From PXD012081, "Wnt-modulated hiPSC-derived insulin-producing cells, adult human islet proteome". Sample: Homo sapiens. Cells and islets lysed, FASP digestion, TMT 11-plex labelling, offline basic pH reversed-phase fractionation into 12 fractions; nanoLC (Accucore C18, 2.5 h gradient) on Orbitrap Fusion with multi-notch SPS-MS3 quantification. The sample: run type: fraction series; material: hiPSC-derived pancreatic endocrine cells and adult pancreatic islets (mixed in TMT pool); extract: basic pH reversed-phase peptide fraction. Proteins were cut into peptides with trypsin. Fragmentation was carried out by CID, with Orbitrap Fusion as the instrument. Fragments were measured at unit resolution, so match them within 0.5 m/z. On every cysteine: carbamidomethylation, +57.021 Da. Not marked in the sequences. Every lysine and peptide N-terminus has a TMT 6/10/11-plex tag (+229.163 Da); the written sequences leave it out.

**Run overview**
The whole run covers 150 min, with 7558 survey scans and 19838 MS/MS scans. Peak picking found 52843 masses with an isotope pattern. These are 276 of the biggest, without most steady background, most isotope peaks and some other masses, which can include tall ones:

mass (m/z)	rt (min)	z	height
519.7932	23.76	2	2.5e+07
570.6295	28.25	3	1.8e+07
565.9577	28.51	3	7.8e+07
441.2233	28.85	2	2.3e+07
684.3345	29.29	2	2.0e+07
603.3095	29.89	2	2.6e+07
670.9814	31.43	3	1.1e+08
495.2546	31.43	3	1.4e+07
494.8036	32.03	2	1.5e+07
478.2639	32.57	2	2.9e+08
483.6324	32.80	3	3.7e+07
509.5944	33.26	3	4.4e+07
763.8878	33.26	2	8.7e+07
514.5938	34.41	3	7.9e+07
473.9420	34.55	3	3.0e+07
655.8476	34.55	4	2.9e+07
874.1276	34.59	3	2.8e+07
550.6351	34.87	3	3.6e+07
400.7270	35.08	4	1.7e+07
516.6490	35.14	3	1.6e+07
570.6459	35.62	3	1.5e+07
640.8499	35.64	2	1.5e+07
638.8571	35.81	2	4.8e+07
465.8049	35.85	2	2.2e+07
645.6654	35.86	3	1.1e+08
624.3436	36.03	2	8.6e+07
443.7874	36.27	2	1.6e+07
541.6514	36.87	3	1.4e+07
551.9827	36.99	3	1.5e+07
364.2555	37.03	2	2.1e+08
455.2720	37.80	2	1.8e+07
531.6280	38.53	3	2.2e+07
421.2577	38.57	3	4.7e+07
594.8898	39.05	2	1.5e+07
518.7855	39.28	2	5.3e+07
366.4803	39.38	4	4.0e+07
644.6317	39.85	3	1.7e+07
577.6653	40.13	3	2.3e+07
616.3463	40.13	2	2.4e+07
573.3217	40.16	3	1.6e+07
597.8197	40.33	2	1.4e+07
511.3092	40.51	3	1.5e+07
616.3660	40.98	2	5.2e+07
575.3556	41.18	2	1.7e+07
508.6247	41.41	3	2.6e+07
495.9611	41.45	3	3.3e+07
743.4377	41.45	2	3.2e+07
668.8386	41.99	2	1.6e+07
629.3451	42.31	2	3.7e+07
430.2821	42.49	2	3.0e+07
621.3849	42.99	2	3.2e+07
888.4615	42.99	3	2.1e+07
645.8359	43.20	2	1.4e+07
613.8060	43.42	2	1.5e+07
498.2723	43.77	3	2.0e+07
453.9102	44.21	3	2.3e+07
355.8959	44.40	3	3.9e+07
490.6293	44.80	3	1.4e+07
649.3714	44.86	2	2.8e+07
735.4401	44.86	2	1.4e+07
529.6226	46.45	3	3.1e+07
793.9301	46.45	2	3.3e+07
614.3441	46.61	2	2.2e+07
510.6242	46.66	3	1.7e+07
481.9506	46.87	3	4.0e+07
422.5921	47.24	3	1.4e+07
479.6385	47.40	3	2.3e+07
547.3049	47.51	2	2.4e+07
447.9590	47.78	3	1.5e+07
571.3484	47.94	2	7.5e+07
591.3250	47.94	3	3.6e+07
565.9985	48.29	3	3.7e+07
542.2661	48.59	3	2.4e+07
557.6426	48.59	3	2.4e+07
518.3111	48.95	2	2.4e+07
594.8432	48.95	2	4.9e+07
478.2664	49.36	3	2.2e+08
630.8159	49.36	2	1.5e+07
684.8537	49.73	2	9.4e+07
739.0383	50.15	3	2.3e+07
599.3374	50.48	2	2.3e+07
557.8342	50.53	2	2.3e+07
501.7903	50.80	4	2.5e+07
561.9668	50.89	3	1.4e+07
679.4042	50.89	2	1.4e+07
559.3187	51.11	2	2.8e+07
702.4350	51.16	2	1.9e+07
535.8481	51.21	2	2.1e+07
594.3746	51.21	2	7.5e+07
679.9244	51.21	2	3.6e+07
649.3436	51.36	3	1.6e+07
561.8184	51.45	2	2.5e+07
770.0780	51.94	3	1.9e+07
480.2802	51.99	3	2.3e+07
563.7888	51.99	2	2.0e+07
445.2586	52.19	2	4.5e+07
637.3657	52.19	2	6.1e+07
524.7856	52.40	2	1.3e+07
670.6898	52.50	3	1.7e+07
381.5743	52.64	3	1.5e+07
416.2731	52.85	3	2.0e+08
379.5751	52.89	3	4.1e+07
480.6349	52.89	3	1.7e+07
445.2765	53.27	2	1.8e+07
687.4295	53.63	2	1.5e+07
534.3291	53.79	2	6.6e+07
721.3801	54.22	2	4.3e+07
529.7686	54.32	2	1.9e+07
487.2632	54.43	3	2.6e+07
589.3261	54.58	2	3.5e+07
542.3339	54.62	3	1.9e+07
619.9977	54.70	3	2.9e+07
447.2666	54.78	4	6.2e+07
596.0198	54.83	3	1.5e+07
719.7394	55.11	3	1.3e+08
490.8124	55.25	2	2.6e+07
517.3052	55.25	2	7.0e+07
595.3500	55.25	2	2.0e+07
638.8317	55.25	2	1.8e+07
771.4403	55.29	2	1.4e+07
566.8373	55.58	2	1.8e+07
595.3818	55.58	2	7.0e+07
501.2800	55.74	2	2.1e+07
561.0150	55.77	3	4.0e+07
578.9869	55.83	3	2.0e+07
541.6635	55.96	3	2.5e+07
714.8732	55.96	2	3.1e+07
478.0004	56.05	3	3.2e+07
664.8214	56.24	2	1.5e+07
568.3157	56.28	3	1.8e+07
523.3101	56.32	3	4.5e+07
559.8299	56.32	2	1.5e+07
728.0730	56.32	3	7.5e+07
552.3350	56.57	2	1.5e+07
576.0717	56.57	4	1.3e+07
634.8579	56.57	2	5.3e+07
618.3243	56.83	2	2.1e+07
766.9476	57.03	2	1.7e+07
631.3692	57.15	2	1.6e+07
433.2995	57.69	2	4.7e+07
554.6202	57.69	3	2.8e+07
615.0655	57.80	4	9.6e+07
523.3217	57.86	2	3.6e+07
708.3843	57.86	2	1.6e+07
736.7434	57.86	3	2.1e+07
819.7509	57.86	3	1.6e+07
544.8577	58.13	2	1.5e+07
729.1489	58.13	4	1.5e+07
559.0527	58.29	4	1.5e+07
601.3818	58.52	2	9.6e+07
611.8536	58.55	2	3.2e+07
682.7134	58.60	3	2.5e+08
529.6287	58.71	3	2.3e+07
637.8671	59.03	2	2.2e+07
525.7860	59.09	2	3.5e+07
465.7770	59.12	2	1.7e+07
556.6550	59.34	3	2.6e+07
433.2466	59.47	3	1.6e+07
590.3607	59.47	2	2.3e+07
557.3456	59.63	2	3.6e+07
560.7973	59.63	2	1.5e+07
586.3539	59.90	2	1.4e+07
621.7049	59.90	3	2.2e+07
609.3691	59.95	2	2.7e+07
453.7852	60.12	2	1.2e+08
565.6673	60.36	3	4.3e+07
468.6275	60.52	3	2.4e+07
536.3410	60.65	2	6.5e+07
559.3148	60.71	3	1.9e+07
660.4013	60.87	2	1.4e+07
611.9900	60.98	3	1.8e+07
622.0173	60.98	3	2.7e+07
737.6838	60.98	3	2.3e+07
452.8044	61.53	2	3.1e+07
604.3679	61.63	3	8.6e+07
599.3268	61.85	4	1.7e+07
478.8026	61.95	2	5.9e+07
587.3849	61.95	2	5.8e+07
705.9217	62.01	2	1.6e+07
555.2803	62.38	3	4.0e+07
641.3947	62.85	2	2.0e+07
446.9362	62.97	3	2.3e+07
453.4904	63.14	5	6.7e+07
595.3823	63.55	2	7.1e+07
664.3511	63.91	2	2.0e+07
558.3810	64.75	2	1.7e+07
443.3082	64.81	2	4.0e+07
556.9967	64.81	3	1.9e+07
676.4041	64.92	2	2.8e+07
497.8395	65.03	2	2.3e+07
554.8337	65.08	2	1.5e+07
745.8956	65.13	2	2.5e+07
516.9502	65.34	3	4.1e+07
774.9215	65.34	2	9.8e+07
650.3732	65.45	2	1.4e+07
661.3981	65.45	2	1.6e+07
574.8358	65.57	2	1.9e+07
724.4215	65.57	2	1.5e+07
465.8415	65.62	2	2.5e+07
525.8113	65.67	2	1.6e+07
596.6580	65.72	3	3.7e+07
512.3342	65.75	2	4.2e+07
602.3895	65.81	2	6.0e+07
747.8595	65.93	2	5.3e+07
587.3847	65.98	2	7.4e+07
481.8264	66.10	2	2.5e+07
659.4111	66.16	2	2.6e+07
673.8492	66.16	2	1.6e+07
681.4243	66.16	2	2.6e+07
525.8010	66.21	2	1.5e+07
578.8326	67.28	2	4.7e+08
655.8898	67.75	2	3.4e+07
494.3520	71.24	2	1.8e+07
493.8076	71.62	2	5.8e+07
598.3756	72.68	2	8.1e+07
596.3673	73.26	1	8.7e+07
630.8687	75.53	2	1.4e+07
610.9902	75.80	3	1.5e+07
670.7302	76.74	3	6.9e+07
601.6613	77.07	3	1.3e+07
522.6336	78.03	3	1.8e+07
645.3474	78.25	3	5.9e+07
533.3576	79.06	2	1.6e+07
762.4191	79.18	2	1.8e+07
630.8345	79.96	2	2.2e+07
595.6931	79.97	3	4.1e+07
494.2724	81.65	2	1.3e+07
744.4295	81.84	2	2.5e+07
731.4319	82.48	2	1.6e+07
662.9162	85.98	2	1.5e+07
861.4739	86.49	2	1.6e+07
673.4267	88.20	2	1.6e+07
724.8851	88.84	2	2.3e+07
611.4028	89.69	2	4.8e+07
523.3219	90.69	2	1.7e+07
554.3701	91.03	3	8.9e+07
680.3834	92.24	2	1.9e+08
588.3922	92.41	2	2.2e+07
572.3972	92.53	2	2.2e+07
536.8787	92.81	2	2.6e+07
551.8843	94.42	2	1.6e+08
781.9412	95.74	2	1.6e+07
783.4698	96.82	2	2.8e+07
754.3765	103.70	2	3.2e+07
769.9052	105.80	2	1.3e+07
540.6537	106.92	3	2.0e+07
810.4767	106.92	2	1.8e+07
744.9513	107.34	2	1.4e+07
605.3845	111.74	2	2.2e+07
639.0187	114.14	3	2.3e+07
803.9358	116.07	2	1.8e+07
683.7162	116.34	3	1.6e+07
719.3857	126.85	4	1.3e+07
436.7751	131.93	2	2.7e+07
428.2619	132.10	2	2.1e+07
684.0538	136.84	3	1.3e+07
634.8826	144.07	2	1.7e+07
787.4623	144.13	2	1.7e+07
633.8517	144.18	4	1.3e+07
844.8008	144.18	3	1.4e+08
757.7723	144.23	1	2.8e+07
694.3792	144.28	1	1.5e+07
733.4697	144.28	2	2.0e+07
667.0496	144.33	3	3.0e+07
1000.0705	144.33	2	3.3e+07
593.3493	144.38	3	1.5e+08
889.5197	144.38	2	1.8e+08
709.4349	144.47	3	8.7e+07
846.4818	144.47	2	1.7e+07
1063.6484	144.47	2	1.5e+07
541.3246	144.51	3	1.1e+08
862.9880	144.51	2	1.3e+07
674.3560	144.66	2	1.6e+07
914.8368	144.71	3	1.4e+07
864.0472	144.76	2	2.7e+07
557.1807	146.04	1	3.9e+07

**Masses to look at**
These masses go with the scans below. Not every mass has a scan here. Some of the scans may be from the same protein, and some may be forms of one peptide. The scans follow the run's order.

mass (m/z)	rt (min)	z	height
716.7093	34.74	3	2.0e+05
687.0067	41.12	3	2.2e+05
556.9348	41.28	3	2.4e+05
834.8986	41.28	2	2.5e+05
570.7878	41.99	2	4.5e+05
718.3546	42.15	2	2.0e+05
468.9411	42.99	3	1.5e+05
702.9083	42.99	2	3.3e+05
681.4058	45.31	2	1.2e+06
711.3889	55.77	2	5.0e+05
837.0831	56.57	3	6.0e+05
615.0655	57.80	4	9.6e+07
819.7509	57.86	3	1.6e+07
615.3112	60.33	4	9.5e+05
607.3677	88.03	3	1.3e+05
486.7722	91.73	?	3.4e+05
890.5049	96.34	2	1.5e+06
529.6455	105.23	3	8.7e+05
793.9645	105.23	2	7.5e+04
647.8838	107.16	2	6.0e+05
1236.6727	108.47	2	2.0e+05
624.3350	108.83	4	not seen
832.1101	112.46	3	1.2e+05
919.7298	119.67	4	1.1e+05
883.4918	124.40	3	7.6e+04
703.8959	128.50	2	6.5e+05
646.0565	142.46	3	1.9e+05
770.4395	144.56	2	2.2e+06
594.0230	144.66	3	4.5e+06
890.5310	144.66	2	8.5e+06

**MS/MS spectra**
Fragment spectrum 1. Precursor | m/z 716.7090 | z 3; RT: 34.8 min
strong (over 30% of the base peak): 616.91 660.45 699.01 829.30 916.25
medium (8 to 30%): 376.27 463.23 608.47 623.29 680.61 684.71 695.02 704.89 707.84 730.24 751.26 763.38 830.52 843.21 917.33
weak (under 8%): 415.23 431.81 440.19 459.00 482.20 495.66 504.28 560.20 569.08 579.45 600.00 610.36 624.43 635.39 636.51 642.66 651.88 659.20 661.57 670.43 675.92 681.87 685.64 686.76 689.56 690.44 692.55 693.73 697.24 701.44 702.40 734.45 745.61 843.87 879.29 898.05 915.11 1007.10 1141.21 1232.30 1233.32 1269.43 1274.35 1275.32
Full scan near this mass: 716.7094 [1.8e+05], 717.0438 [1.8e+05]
Fragment matches: 376.27: y1 or y4++; 463.23: y2; 560.20: b3; 616.91: y8++; 623.29: y3; 624.43: y3 M+1; 635.39: b10++; 659.20: b4; 660.45: y9++; 699.01: b11++; 730.24: b5; 751.26: y4; 763.38: b12++; 829.30: b6; 843.21: b13++ or y13-H2O++; 879.29: y5; 916.25: y14++ or b7
Top hit: SQDVAVSPQQQQCSK 99%
Source protein: Enhancer of mRNA-decapping protein 3 (EDC3, Q96F86)

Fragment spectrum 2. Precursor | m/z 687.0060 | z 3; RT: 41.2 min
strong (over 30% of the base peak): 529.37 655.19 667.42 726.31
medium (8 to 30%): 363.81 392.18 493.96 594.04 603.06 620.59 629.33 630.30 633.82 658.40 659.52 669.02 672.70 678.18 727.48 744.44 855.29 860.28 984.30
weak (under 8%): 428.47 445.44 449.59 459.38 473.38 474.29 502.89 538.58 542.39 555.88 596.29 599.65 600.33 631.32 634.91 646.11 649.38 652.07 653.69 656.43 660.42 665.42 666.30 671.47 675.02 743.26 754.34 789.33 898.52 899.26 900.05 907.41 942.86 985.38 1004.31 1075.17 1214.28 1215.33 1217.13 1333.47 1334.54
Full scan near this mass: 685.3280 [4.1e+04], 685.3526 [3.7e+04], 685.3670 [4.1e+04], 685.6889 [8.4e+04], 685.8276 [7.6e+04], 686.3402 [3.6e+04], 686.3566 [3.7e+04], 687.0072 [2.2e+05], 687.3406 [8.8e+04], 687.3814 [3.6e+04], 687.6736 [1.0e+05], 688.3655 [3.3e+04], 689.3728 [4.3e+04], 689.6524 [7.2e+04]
Fragment matches: 363.81: y7++; 529.37: b9-H2O++; 600.33: y12++; 603.06: b10++; 629.33: y6; 658.40: b11-H2O++; 667.42: b11++; 726.31: y7; 727.48: y7 M+1; 789.33: b5; 855.29: y8; 860.28: b6; 907.41: b16++; 942.86: b17++; 984.30: y9; 985.38: y9 M+1; 1004.31: b8; 1333.47: b11; 1334.54: b11 M+1
Top hit: SQWGTAGSAEEPSPQAAR 99%
Source protein: Suppressor of cytokine signaling 2 (SOCS2, O14508)

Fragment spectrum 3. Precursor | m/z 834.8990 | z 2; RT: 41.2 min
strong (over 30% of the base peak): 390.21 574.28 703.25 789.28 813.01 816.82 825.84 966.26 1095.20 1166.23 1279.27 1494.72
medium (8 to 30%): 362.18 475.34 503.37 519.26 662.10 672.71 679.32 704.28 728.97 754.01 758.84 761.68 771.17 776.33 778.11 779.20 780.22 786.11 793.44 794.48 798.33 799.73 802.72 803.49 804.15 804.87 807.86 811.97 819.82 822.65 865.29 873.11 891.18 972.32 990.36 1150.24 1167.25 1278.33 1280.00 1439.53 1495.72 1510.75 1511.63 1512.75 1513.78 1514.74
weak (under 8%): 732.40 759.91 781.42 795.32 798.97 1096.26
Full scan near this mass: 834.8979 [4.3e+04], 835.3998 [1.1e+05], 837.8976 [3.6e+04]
Fragment matches: 362.18: a1; 390.21: b1; 503.37: b2; 519.26: y5; 574.28: b3; 662.10: y6-NH3; 679.32: y6; 703.25: b4; 704.28: b4 M+1; 776.33: a5; 778.11: y7; 779.20: y7 M+1; 786.11: b5-H2O; 804.15: b5; 825.84: precursor-H2O++; 865.29: y8; 891.18: b6; 966.26: y9; 972.32: b7-H2O; 990.36: b7; 1095.20: y10; 1096.26: y10 M+1; 1150.24: b8; 1166.23: y11; 1167.25: y11 M+1; 1278.33: b10; 1279.27: y12; 1494.72: b12; 1495.72: b12 M+1
Top hit: CLAETSVCGATDR 99%
Source protein: PDZ domain-containing protein 8 (PDZD8, Q8NEN9)

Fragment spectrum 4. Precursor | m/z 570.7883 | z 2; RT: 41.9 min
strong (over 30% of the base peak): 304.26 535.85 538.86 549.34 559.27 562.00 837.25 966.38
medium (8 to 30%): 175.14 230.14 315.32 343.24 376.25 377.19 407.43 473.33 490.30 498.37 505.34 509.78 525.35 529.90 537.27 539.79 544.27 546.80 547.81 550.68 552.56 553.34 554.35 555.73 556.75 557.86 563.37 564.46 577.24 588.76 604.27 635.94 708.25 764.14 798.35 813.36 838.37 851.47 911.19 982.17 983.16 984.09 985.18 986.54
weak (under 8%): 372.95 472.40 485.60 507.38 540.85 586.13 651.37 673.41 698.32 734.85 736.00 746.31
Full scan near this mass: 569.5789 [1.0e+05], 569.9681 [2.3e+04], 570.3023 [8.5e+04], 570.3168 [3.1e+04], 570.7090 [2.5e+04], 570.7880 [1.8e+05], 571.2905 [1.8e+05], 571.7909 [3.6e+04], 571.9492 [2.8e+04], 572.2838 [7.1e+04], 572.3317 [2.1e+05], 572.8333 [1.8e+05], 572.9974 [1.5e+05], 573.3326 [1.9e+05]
Fragment matches: 175.14: y1; 315.32: a1; 343.24: b1; 377.19: y3; 472.40: b2-H2O; 490.30: b2; 537.27: y4; 562.00: precursor-H2O++; 604.27: b3; 651.37: y5; 746.31: b4-H2O; 798.35: y6; 851.47: b5; 966.38: b6
Top hit: LFNCSDR 99%
Source protein: DNA-directed RNA polymerase I subunit RPA2 (POLR1B, Q9H9Y6)

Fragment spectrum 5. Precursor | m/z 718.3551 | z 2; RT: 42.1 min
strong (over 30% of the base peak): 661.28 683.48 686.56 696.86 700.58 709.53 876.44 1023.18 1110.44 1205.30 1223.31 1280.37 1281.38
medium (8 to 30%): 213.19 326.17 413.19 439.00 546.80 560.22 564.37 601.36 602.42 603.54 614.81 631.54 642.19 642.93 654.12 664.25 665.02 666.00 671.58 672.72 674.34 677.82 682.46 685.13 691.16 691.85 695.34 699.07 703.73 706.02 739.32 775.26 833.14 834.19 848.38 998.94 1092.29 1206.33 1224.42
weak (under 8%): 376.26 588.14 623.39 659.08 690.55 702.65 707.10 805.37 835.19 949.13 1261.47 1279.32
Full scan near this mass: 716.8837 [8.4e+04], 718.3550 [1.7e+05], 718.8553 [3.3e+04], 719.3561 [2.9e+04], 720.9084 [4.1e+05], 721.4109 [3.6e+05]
Fragment matches: 213.19: y2; 326.17: y3; 413.19: y4; 560.22: y5; 661.28: b4; 709.53: precursor-H2O++; 775.26: y8; 805.37: b6; 848.38: a7; 876.44: b7; 1023.18: b8; 1110.44: b9; 1223.31: b10; 1224.42: b10 M+1; 1280.37: b11; 1281.38: b11 M+1
Top hit: QSTDSGAFSIGH 99%
Source protein: P2X purinoceptor 3 (P2RX3, P56373)

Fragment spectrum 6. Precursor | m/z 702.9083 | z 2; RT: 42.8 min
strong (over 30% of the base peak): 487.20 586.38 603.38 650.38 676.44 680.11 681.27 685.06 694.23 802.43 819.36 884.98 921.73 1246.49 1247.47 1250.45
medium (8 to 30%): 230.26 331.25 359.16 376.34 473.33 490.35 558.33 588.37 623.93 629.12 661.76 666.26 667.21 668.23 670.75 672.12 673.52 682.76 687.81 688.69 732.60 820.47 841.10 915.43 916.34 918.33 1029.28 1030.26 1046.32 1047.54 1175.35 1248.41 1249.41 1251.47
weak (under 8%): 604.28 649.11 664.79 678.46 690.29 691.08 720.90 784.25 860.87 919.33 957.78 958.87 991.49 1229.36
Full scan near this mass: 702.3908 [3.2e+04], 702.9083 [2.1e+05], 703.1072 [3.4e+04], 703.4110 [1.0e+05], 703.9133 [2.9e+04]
Fragment matches: 331.25: a1; 359.16: b1; 376.34: y1; 473.33: y2-NH3; 487.20: b2; 490.35: y2; 558.33: a3; 586.38: b3; 603.38: y3; 604.28: y3 M+1; 673.52: b4; 694.23: precursor-H2O++; 732.60: y4; 784.25: b5-H2O; 802.43: b5; 819.36: y5; 820.47: y5 M+1; 915.43: b6; 916.34: b6 M+1; 918.33: y6; 919.33: y6 M+1; 1046.32: y7
Top hit: EQVSELNK 98%
Source protein: Melanoma inhibitory activity protein 2 (MIA2, Q96PC5) (or a close relative)

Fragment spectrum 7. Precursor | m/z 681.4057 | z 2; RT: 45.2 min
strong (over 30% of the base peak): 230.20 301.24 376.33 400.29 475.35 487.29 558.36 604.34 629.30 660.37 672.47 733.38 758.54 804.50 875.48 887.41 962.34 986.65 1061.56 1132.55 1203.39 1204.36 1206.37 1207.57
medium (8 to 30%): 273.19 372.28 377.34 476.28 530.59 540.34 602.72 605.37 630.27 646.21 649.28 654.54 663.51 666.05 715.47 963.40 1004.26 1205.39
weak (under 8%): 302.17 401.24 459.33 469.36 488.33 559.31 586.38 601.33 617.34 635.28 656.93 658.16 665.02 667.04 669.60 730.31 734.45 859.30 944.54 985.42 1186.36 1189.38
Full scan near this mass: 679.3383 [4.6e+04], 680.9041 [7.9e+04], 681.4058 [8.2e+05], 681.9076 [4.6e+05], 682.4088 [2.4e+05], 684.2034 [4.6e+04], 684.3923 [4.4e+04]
Fragment matches: 273.19: a1; 301.24: b1; 372.28: a2; 376.33: y1; 377.34: y1 M+1; 400.29: b2; 401.24: b2 M+1; 459.33: a3; 469.36: b3-H2O; 475.35: y2; 476.28: y2 M+1; 487.29: b3; 488.33: b3 M+1; 540.34: b4-H2O; 558.36: b4; 559.31: b4 M+1; 586.38: y3-H2O; 601.33: a5; 604.34: y3; 605.37: y3 M+1; 629.30: b5; 630.27: b5 M+1; 672.47: precursor-H2O++; 715.47: y4-H2O; 733.38: y4; 734.45: y4 M+1; 758.54: b6; 804.50: y5; 875.48: y6; 887.41: b7; 944.54: y7-H2O; 962.34: y7; 963.40: y7 M+1; 986.65: b8; 1061.56: y8
Top hit: AVSAAEEVK 99%
Source protein: Transport and Golgi organization protein 1 homolog (MIA3, Q5JRA6)

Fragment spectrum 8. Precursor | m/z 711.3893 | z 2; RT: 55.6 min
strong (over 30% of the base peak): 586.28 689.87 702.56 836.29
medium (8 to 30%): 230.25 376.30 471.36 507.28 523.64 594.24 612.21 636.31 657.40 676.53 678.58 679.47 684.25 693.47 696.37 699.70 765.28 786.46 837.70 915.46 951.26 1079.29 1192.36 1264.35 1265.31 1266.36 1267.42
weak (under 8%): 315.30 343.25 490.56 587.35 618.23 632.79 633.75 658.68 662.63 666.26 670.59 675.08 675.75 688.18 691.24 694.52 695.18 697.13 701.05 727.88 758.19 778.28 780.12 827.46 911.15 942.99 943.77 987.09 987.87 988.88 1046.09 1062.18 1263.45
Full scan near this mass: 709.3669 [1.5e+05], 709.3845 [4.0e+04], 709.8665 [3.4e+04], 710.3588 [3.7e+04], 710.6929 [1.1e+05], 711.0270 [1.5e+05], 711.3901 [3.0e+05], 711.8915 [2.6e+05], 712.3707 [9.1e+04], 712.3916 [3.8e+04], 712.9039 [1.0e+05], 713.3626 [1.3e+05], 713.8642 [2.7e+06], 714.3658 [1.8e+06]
Fragment matches: 315.30: a1; 343.25: b1; 376.30: y1; 471.36: b2; 507.28: y2; 586.28: b3; 587.35: b3 M+1; 618.23: y3-H2O; 636.31: y3; 657.40: b4; 702.56: precursor-H2O++; 765.28: y4; 786.46: b5; 836.29: y5; 915.46: b6; 951.26: y6; 1079.29: y7
Top hit: LQDAEEMK 99%
Source protein: Kinesin heavy chain isoform 5C (KIF5C, O60282)

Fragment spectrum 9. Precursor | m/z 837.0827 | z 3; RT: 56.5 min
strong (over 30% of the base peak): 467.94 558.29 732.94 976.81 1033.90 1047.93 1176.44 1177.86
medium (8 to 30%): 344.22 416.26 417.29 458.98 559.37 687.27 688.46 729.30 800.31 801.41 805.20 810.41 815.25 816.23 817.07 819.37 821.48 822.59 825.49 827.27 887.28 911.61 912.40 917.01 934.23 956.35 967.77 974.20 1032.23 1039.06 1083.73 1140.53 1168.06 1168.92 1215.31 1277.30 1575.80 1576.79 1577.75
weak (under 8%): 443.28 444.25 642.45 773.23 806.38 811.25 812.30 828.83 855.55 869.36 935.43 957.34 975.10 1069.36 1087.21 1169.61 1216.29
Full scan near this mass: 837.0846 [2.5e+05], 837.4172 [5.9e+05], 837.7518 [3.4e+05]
Fragment matches: 344.22: b1; 416.26: y4; 443.28: b2; 467.94: y9++; 558.29: b3; 559.37: b3 M+1; 642.45: y6-NH3; 687.27: b4; 688.46: b4 M+1; 729.30: y7-NH3; 800.31: b5; 812.30: y16++; 855.55: y17++; 869.36: b6-H2O; 887.28: b6; 912.40: y18++; 917.01: b16-H2O++; 934.23: y9; 956.35: b7-H2O; 957.34: b7-H2O M+1; 976.81: y19++; 1033.90: y20++; 1047.93: b18++; 1083.73: y21++; 1087.21: b19-H2O++; 1168.06: b21++; 1575.80: b13; 1576.79: b13 M+1
Top hit: NVDELSSLQSSADTSSSRPGSR 99%
Source protein: Zinc finger protein 592 (ZNF592, Q92610)

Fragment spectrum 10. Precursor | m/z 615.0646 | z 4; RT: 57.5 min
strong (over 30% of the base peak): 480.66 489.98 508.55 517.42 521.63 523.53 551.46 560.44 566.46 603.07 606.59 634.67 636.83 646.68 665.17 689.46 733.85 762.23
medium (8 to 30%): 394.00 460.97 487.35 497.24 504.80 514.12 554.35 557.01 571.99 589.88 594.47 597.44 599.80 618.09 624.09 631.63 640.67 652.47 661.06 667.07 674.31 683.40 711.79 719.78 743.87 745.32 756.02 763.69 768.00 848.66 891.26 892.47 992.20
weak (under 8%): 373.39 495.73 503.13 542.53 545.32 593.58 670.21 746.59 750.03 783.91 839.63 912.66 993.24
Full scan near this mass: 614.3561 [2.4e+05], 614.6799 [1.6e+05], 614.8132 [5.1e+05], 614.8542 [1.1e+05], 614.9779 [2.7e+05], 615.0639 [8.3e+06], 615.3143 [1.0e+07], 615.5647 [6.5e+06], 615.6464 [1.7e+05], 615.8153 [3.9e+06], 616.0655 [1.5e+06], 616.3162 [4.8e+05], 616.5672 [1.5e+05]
Fragment matches: 551.46: b7++; 636.83: b9++; 646.68: b15+++; 665.17: b10++; 667.07: y17+++; 689.46: b16+++; 733.85: b11++; 783.91: b12++; 839.63: b13-H2O++; 848.66: b13++; 912.66: b14++
Top hit: TEELNREVAGHTEQLQMSR 99%
Source protein: Keratin, type I cytoskeletal 19 (KRT19, P08727) (or a close relative)

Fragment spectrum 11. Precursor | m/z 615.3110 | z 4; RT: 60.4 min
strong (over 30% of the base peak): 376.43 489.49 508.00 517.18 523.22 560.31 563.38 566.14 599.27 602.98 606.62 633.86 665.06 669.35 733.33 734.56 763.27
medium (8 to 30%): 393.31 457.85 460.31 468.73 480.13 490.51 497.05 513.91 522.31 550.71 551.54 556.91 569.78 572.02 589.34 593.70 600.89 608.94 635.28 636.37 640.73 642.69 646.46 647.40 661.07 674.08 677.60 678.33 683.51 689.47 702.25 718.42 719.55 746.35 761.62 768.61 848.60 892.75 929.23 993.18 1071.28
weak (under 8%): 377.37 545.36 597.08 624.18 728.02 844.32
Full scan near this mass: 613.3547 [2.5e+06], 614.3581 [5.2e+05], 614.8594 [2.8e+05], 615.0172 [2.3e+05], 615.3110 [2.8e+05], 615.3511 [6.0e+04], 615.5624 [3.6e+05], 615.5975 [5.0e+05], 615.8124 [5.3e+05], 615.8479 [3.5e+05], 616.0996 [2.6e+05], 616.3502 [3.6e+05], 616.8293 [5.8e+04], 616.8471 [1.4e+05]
Against scan 10, the neutral mass is about 0.99 Da heavier. Shared peaks include that scan's b7++, b10++ and b13++.
Fragment matches: 393.31: y3; 460.31: b2; 489.49: b11+++; 522.31: y4; 523.22: b12+++; 551.54: b7++; 566.14: y9++ or b13+++; 589.34: b3; 600.89: b8++; 624.18: y16+++; 635.28: y5; 665.06: b10++; 702.25: b4; 733.33: b11++ or b17+++; 746.35: y6-NH3; 763.27: y6; 848.60: b13++
Top hit: TEELNREVAGHTEQLQ(deam)MSR 95%
Source protein: Keratin, type I cytoskeletal 19 (KRT19, P08727) (or a close relative)

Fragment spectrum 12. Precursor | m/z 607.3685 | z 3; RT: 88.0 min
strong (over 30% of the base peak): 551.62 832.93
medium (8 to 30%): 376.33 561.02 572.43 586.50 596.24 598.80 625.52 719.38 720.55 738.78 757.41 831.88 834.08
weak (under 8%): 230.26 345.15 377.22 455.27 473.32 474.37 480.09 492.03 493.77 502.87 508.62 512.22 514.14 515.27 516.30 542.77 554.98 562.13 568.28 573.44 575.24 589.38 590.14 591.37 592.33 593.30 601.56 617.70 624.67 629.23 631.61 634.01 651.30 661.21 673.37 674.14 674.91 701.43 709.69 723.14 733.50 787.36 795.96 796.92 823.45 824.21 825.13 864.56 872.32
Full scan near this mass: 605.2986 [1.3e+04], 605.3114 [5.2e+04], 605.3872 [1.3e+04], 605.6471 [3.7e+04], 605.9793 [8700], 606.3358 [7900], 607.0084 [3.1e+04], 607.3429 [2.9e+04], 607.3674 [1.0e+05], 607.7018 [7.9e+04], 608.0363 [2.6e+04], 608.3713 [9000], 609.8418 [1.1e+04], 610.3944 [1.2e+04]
Fragment matches: 345.15: b1; 376.33: y1; 377.22: y1 M+1; 516.30: b3; 551.62: b6++; 572.43: y3; 573.44: y3 M+1; 596.24: y6++; 629.23: b4; 719.38: y4; 720.55: y4 M+1; 738.78: y9++
Top hit: DGNLKDFPVK 99%
Source protein: Protein-arginine deiminase type-2 (PADI2, Q9Y2J8)

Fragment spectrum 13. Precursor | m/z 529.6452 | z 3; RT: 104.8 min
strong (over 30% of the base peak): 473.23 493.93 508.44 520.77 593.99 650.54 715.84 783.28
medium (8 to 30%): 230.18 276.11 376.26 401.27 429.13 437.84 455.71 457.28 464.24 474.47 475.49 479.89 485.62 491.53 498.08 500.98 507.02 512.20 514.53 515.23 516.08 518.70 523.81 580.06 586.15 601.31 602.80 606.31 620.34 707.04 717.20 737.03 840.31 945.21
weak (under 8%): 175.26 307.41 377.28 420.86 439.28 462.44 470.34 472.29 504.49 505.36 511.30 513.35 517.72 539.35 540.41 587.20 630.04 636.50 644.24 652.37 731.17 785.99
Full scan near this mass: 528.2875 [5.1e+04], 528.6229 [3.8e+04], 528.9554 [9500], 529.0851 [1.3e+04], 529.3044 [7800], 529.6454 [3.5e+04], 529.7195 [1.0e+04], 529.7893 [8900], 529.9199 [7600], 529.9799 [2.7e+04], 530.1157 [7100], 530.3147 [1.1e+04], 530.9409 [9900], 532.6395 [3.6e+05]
Fragment matches: 175.26: y1; 401.27: y3; 429.13: b5++; 470.34: y8-H2O++; 493.93: b6++; 515.23: b2-H2O; 520.77: b7-H2O++ or b7-NH3++; 523.81: precursor-H2O+++; 593.99: b8++; 601.31: y5; 606.31: y10++; 650.54: b9++; 707.04: b10++
Top hit: FRPLNEAEILR 99%
Source protein: Kinesin heavy chain isoform 5C (KIF5C, O60282)

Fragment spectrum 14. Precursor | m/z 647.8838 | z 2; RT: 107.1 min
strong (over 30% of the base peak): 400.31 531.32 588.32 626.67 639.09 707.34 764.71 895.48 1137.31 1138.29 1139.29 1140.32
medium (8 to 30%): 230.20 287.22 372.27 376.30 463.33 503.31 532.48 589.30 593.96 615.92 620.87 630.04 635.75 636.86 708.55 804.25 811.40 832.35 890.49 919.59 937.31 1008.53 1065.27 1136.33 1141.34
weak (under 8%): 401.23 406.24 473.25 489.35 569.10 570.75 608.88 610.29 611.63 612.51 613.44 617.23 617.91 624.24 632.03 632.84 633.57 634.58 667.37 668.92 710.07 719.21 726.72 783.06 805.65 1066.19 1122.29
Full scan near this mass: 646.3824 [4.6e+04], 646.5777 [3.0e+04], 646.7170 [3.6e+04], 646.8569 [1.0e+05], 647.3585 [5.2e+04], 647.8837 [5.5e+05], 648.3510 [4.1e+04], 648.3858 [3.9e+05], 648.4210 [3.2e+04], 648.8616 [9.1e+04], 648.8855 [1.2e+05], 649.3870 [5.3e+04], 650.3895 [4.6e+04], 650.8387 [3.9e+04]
Fragment matches: 287.22: b1; 372.27: a2; 376.30: y1; 400.31: b2; 401.23: b2 M+1; 463.33: y2; 503.31: a3; 531.32: b3; 532.48: b3 M+1; 588.32: b4; 589.30: b4 M+1; 610.29: y3; 639.09: precursor-H2O++; 667.37: b5-H2O; 707.34: y4; 832.35: b6; 895.48: y6; 919.59: b7; 1008.53: y7
Top hit: GLMGPFSK 99%
Source protein: Alpha-aminoadipic semialdehyde synthase, mitochondrial (AASS, Q9UDR5)

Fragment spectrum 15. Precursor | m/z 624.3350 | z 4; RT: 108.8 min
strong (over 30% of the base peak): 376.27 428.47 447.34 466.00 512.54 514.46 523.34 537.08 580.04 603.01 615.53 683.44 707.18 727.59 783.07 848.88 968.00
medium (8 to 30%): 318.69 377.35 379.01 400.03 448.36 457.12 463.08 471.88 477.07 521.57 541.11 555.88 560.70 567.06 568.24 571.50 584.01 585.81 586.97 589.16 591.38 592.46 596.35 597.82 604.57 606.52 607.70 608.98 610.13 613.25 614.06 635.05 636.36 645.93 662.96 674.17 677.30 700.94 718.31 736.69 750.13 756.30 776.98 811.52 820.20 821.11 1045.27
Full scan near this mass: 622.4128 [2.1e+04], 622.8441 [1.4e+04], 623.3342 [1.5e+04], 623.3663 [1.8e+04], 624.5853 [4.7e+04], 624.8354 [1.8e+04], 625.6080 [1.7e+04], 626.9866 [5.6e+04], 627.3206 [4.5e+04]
Fragment matches: 376.27: y1; 377.35: y1 M+1; 428.47: y6++ or b7++; 447.34: y2; 448.36: y2 M+1; 512.54: y8++; 514.46: b3; 571.50: b4; 585.81: b10++; 613.25: y10++; 662.96: y11++; 727.59: y12++; 736.69: b13++; 756.30: b6; 776.98: y13++; 811.52: b15-H2O++ or y14-H2O++; 848.88: b16++; 968.00: b18++
Top hit: GQVGGQVSVEVDSAPGTDLAK + a sodium ion in place of a proton (+21.982 Da) (site open) 90%
Source protein: Keratin, type I cytoskeletal 19 (KRT19, P08727) (or a close relative)

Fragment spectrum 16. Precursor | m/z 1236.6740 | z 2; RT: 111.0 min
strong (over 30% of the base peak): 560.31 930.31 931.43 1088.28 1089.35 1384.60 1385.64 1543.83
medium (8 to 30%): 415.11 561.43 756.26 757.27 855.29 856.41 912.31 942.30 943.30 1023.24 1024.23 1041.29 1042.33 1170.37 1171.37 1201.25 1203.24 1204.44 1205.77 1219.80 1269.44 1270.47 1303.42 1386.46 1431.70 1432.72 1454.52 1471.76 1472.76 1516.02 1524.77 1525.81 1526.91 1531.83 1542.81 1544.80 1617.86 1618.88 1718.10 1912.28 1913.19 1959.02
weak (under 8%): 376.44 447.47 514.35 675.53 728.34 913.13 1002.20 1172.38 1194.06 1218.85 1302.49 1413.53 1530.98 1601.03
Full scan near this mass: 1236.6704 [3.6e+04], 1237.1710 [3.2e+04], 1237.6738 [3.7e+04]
Fragment matches: 415.11: b2; 514.35: b3; 560.31: y3; 561.43: y3 M+1; 675.53: y4; 728.34: a6; 756.26: b6; 757.27: b6 M+1; 855.29: b7; 912.31: y7-H2O; 913.13: y7-H2O M+1; 930.31: y7; 931.43: y7 M+1; 942.30: b8; 1023.24: b9-H2O; 1024.23: b9-NH3; 1041.29: b9; 1088.28: y9; 1170.37: b10; 1171.37: b10 M+1; 1203.24: y10; 1269.44: b11; 1302.49: y11; 1384.60: b12; 1413.53: y12-H2O; 1431.70: y12; 1432.72: y12 M+1; 1454.52: b13-NH3; 1471.76: b13; 1542.81: b14; 1617.86: y14; 1959.02: y18
Top hit: GQVGGQVSVEVDSAPGTDLAK 99%
Source protein: Keratin, type I cytoskeletal 19 (KRT19, P08727) (or a close relative)

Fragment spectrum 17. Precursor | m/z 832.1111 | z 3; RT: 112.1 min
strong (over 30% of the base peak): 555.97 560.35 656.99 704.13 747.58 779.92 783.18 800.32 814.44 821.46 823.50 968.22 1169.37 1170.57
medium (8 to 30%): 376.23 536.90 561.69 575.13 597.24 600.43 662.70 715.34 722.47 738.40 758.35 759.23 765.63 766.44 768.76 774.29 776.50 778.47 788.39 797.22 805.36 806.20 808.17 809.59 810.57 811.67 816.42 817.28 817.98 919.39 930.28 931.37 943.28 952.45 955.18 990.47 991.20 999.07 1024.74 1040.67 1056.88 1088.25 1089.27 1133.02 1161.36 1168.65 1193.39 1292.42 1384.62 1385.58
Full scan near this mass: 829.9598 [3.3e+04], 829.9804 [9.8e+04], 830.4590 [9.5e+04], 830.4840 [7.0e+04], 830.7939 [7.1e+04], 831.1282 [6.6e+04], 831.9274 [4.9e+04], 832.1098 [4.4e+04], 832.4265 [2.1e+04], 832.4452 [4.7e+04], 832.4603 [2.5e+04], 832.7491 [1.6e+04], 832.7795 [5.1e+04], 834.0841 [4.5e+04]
Fragment matches: 376.23: y1; 560.35: y3; 662.70: y11++; 704.13: b12++; 738.40: b6-H2O or b13-H2O++; 747.58: b13++; 758.35: y5-H2O; 776.50: y5; 783.18: b14++; 816.42: y6-NH3; 968.22: b18++; 991.20: y18++; 1024.74: b19++; 1040.67: y19++; 1170.57: b10
Top hit: GQVGGQVSVEVDSAPGTDLAK with a sodium ion in place of a proton (+21.982 Da) (unlocalised) 40%
Source protein: Keratin, type I cytoskeletal 19 (KRT19, P08727) (or a close relative), if the peptide is right

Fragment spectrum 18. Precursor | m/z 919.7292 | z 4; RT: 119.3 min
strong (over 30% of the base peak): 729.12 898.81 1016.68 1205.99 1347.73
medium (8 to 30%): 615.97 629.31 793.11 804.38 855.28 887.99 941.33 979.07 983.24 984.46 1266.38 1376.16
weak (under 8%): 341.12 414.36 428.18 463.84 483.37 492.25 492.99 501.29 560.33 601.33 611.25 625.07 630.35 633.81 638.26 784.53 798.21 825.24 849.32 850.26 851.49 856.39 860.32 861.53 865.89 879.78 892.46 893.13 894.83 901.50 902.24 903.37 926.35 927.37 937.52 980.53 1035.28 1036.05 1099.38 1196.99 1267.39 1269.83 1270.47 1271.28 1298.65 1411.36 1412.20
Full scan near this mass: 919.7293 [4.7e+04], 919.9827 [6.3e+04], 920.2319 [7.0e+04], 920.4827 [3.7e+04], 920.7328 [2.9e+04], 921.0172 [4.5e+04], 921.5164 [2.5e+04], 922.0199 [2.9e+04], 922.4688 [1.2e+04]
Fragment matches: 501.29: b3; 611.25: b4-H2O; 615.97: y13++; 629.31: b4; 630.35: b4 M+1; 729.12: y15++; 793.11: y16++; 804.38: y24+++ or b14++; 849.32: y17++; 855.28: b6; 856.39: b6 M+1; 898.81: y27+++; 926.35: b7; 927.37: b7 M+1; 941.33: y29+++; 979.07: y20++; 983.24: b8; 1016.68: y31+++; 1099.38: y22++; 1205.99: y24++; 1266.38: b11; 1267.39: b11 M+1; 1298.65: y26++; 1376.16: y28++
Top hit: ALSQPEAGPGEPDQLTASLQPEPPAPARPSAGGPR 99%
Source protein: E3 ubiquitin-protein ligase AMFR (AMFR, Q9UKV5)

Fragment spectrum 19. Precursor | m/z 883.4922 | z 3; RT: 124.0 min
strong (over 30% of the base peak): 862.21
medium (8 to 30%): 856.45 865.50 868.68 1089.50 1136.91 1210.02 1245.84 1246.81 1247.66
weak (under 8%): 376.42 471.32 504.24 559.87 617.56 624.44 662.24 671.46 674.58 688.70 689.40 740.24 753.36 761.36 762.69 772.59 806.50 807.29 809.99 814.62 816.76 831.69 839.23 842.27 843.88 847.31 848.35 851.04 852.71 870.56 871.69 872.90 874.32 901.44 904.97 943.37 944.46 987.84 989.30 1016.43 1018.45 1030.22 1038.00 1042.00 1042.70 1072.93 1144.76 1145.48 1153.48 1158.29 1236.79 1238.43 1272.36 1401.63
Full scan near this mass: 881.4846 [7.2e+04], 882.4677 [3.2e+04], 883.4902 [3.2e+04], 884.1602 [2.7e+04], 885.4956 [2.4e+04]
Fragment matches: 376.42: y1; 471.32: b2; 504.24: y2; 617.56: y3; 671.46: b4; 674.58: y4; 761.36: y5; 772.59: b5; 809.99: y10++; 865.50: y11-H2O++; 901.44: b6; 944.46: b12++; 1089.50: y15++; 1136.91: b16++; 1247.66: y7; 1401.63: b10
Top hit: LQAETEELEEEKSGLQK 99%
Source protein: Fos-related antigen 2 (FOSL2, P15408)

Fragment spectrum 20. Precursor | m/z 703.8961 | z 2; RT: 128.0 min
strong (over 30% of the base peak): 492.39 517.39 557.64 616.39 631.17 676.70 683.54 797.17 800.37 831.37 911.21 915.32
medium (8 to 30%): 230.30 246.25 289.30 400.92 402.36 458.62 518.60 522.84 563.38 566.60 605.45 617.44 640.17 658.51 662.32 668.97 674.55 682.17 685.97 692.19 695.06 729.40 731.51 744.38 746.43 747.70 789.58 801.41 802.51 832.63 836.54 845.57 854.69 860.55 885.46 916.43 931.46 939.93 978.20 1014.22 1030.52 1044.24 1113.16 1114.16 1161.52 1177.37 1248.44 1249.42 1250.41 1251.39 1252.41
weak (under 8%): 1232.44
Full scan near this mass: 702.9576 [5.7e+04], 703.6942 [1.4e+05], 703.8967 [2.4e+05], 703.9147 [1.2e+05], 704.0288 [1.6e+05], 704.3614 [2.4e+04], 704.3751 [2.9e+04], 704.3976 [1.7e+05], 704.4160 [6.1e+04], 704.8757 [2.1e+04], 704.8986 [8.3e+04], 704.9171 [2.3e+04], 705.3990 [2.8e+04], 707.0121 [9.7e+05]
Fragment matches: 246.25: y2; 458.62: y9++; 492.39: b2; 605.45: b3; 658.51: b4-H2O; 676.70: b4; 695.06: precursor-H2O++; 731.51: y7; 789.58: b5; 802.51: y8; 860.55: b6; 915.32: y9; 916.43: y9 M+1; 931.46: b7; 1030.52: y10; 1232.44: b10
Top hit: FDLALAATEAR 99%
Source protein: RNA polymerase-associated protein CTR9 homolog (CTR9, Q6PD62)

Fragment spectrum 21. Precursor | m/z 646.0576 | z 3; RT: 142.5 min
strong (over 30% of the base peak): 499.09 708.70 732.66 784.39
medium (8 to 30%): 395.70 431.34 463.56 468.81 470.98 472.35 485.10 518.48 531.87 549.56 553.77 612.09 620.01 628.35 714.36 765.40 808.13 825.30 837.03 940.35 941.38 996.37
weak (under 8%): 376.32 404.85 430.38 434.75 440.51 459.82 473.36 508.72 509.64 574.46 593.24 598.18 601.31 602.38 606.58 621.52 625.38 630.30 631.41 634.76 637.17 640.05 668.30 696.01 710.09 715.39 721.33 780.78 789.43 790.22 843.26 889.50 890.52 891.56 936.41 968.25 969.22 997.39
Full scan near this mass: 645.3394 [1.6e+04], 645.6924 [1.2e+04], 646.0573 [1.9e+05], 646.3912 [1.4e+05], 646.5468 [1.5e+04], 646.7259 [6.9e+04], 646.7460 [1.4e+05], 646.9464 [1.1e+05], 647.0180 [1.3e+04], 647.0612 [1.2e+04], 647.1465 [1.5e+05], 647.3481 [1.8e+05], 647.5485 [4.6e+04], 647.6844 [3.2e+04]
Fragment matches: 463.56: b8++; 470.98: y8++; 472.35: y4; 473.36: y4 M+1; 499.09: b9++; 601.31: y5; 612.09: b11++; 668.30: b12++; 714.36: y6; 715.39: y6 M+1; 732.66: b13++; 789.43: b14++; 825.30: y7-H2O or b15++; 843.26: y7; 940.35: y8; 941.38: y8 M+1; 996.37: b9; 997.39: b9 M+1
Top hit: RALIAGGGAPEIELALR 99%
Source protein: T-complex protein 1 subunit delta (CCT4, P50991)

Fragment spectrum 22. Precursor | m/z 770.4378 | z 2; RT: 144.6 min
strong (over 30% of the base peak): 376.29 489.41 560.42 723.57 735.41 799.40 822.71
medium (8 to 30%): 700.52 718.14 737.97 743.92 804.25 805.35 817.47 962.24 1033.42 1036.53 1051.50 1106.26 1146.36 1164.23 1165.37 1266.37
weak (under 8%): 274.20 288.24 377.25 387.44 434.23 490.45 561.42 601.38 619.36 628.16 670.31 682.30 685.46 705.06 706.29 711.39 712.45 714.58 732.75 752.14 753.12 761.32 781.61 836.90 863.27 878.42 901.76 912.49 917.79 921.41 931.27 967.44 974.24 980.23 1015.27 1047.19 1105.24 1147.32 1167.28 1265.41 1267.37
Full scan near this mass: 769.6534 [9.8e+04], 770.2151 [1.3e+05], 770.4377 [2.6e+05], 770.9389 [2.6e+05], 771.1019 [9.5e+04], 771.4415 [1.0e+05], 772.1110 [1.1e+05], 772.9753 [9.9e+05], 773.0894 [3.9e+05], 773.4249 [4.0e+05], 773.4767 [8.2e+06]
Fragment matches: -
Top hit: unidentified

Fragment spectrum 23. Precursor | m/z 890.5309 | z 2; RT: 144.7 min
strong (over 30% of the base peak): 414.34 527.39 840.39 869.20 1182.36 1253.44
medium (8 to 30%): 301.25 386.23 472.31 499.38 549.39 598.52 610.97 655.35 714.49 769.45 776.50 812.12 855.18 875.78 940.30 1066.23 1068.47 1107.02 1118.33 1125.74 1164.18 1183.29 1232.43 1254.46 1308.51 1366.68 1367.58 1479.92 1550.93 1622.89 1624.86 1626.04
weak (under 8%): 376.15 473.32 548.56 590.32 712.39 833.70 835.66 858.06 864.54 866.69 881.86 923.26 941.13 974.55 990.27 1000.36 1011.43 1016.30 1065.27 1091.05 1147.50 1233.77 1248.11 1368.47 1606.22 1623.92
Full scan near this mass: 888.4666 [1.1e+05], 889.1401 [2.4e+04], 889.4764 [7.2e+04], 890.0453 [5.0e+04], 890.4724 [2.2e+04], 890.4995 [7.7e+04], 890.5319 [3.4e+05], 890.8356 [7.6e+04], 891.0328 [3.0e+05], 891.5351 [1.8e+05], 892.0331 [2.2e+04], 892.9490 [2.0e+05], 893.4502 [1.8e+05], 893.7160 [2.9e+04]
Relative to scan 21, this peptide measures about 156.10 Da lighter. Recurring here: that scan's y4, y6 and y8. Shifted by that mass: scan 21's b9 to 840.39 (b8 here).
Fragment matches: 301.25: b1; 386.23: a2; 414.34: b2; 472.31: y4; 499.38: a3; 527.39: b3; 598.52: b4; 655.35: b5; 712.39: b6; 714.49: y6; 769.45: b7; 840.39: b8; 940.30: y8; 941.13: y8 M+1; 1011.43: y9; 1068.47: y10; 1125.74: y11; 1182.36: y12; 1183.29: y12 M+1; 1253.44: y13; 1254.46: y13 M+1; 1308.51: b12; 1366.68: y14; 1367.58: y14 M+1; 1479.92: y15
Top hit: ALIAGGGAPEIELALR 99%
Source protein: T-complex protein 1 subunit delta (CCT4, P50991)

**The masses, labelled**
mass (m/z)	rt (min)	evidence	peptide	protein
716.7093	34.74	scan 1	SQDVAVSPQQQQCSK	EDC3
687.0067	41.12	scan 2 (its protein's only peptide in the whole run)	SQWGTAGSAEEPSPQAAR	SOCS2 (rests on one peptide)
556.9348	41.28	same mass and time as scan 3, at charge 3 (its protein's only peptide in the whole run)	CLAETSVCGATDR	PDZD8 (rests on one peptide)
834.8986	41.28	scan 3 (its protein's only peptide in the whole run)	CLAETSVCGATDR	PDZD8 (rests on one peptide)
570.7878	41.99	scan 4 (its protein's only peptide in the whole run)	LFNCSDR	POLR1B (rests on one peptide)
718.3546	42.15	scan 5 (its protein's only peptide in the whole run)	QSTDSGAFSIGH	P2RX3 (rests on one peptide)
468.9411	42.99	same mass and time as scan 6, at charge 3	EQVSELNK	MIA2 (or a close relative)
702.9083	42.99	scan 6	EQVSELNK	MIA2 (or a close relative)
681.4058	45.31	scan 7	AVSAAEEVK	MIA3
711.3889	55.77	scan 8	LQDAEEMK	KIF5C
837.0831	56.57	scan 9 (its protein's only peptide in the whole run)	NVDELSSLQSSADTSSSRPGSR	ZNF592 (rests on one peptide)
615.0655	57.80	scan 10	TEELNREVAGHTEQLQMSR	KRT19 (or a close relative)
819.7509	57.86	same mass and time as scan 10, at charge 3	TEELNREVAGHTEQLQMSR	KRT19 (or a close relative)
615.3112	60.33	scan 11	TEELNREVAGHTEQLQ(deam)MSR	KRT19 (or a close relative)
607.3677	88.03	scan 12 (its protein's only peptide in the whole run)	DGNLKDFPVK	PADI2 (rests on one peptide)
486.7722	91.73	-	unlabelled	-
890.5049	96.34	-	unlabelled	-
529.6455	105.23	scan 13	FRPLNEAEILR	KIF5C
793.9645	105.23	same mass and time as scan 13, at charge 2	FRPLNEAEILR	KIF5C
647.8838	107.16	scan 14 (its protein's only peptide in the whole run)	GLMGPFSK	AASS (rests on one peptide)
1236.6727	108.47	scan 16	GQVGGQVSVEVDSAPGTDLAK	KRT19 (or a close relative)
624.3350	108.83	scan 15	GQVGGQVSVEVDSAPGTDLAK, carrying a sodium ion in place of a proton (+21.982 Da) at an undetermined site	KRT19 (or a close relative)
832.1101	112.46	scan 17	GQVGGQVSVEVDSAPGTDLAK + a sodium ion in place of a proton (+21.982 Da) (site open) (only a guess)	KRT19 (or a close relative), if the peptide is right
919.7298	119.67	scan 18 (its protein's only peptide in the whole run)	ALSQPEAGPGEPDQLTASLQPEPPAPARPSAGGPR	AMFR (rests on one peptide)
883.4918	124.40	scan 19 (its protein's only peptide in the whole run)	LQAETEELEEEKSGLQK	FOSL2 (rests on one peptide)
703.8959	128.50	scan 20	FDLALAATEAR	CTR9
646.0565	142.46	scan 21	RALIAGGGAPEIELALR	CCT4
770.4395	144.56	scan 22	unlabelled	-
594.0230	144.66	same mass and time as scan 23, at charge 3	ALIAGGGAPEIELALR	CCT4
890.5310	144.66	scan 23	ALIAGGGAPEIELALR	CCT4

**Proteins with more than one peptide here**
- Scans 8 and 13: 2 peptides of Kinesin heavy chain isoform 5C (KIF5C, O60282). These scans cover residues 15-25 and 693-700 of its 957 residues.
- Scans 10, 11, 15 and 16: 2 peptides of Keratin, type I cytoskeletal 19 (KRT19, P08727). These scans cover residues 227-247 and 275-293 of its 400 residues. Scan 17 may belong here too.
- Scans 21 and 23: 2 peptides of T-complex protein 1 subunit delta (CCT4, P50991). These scans cover residues 419-435 of its 539 residues.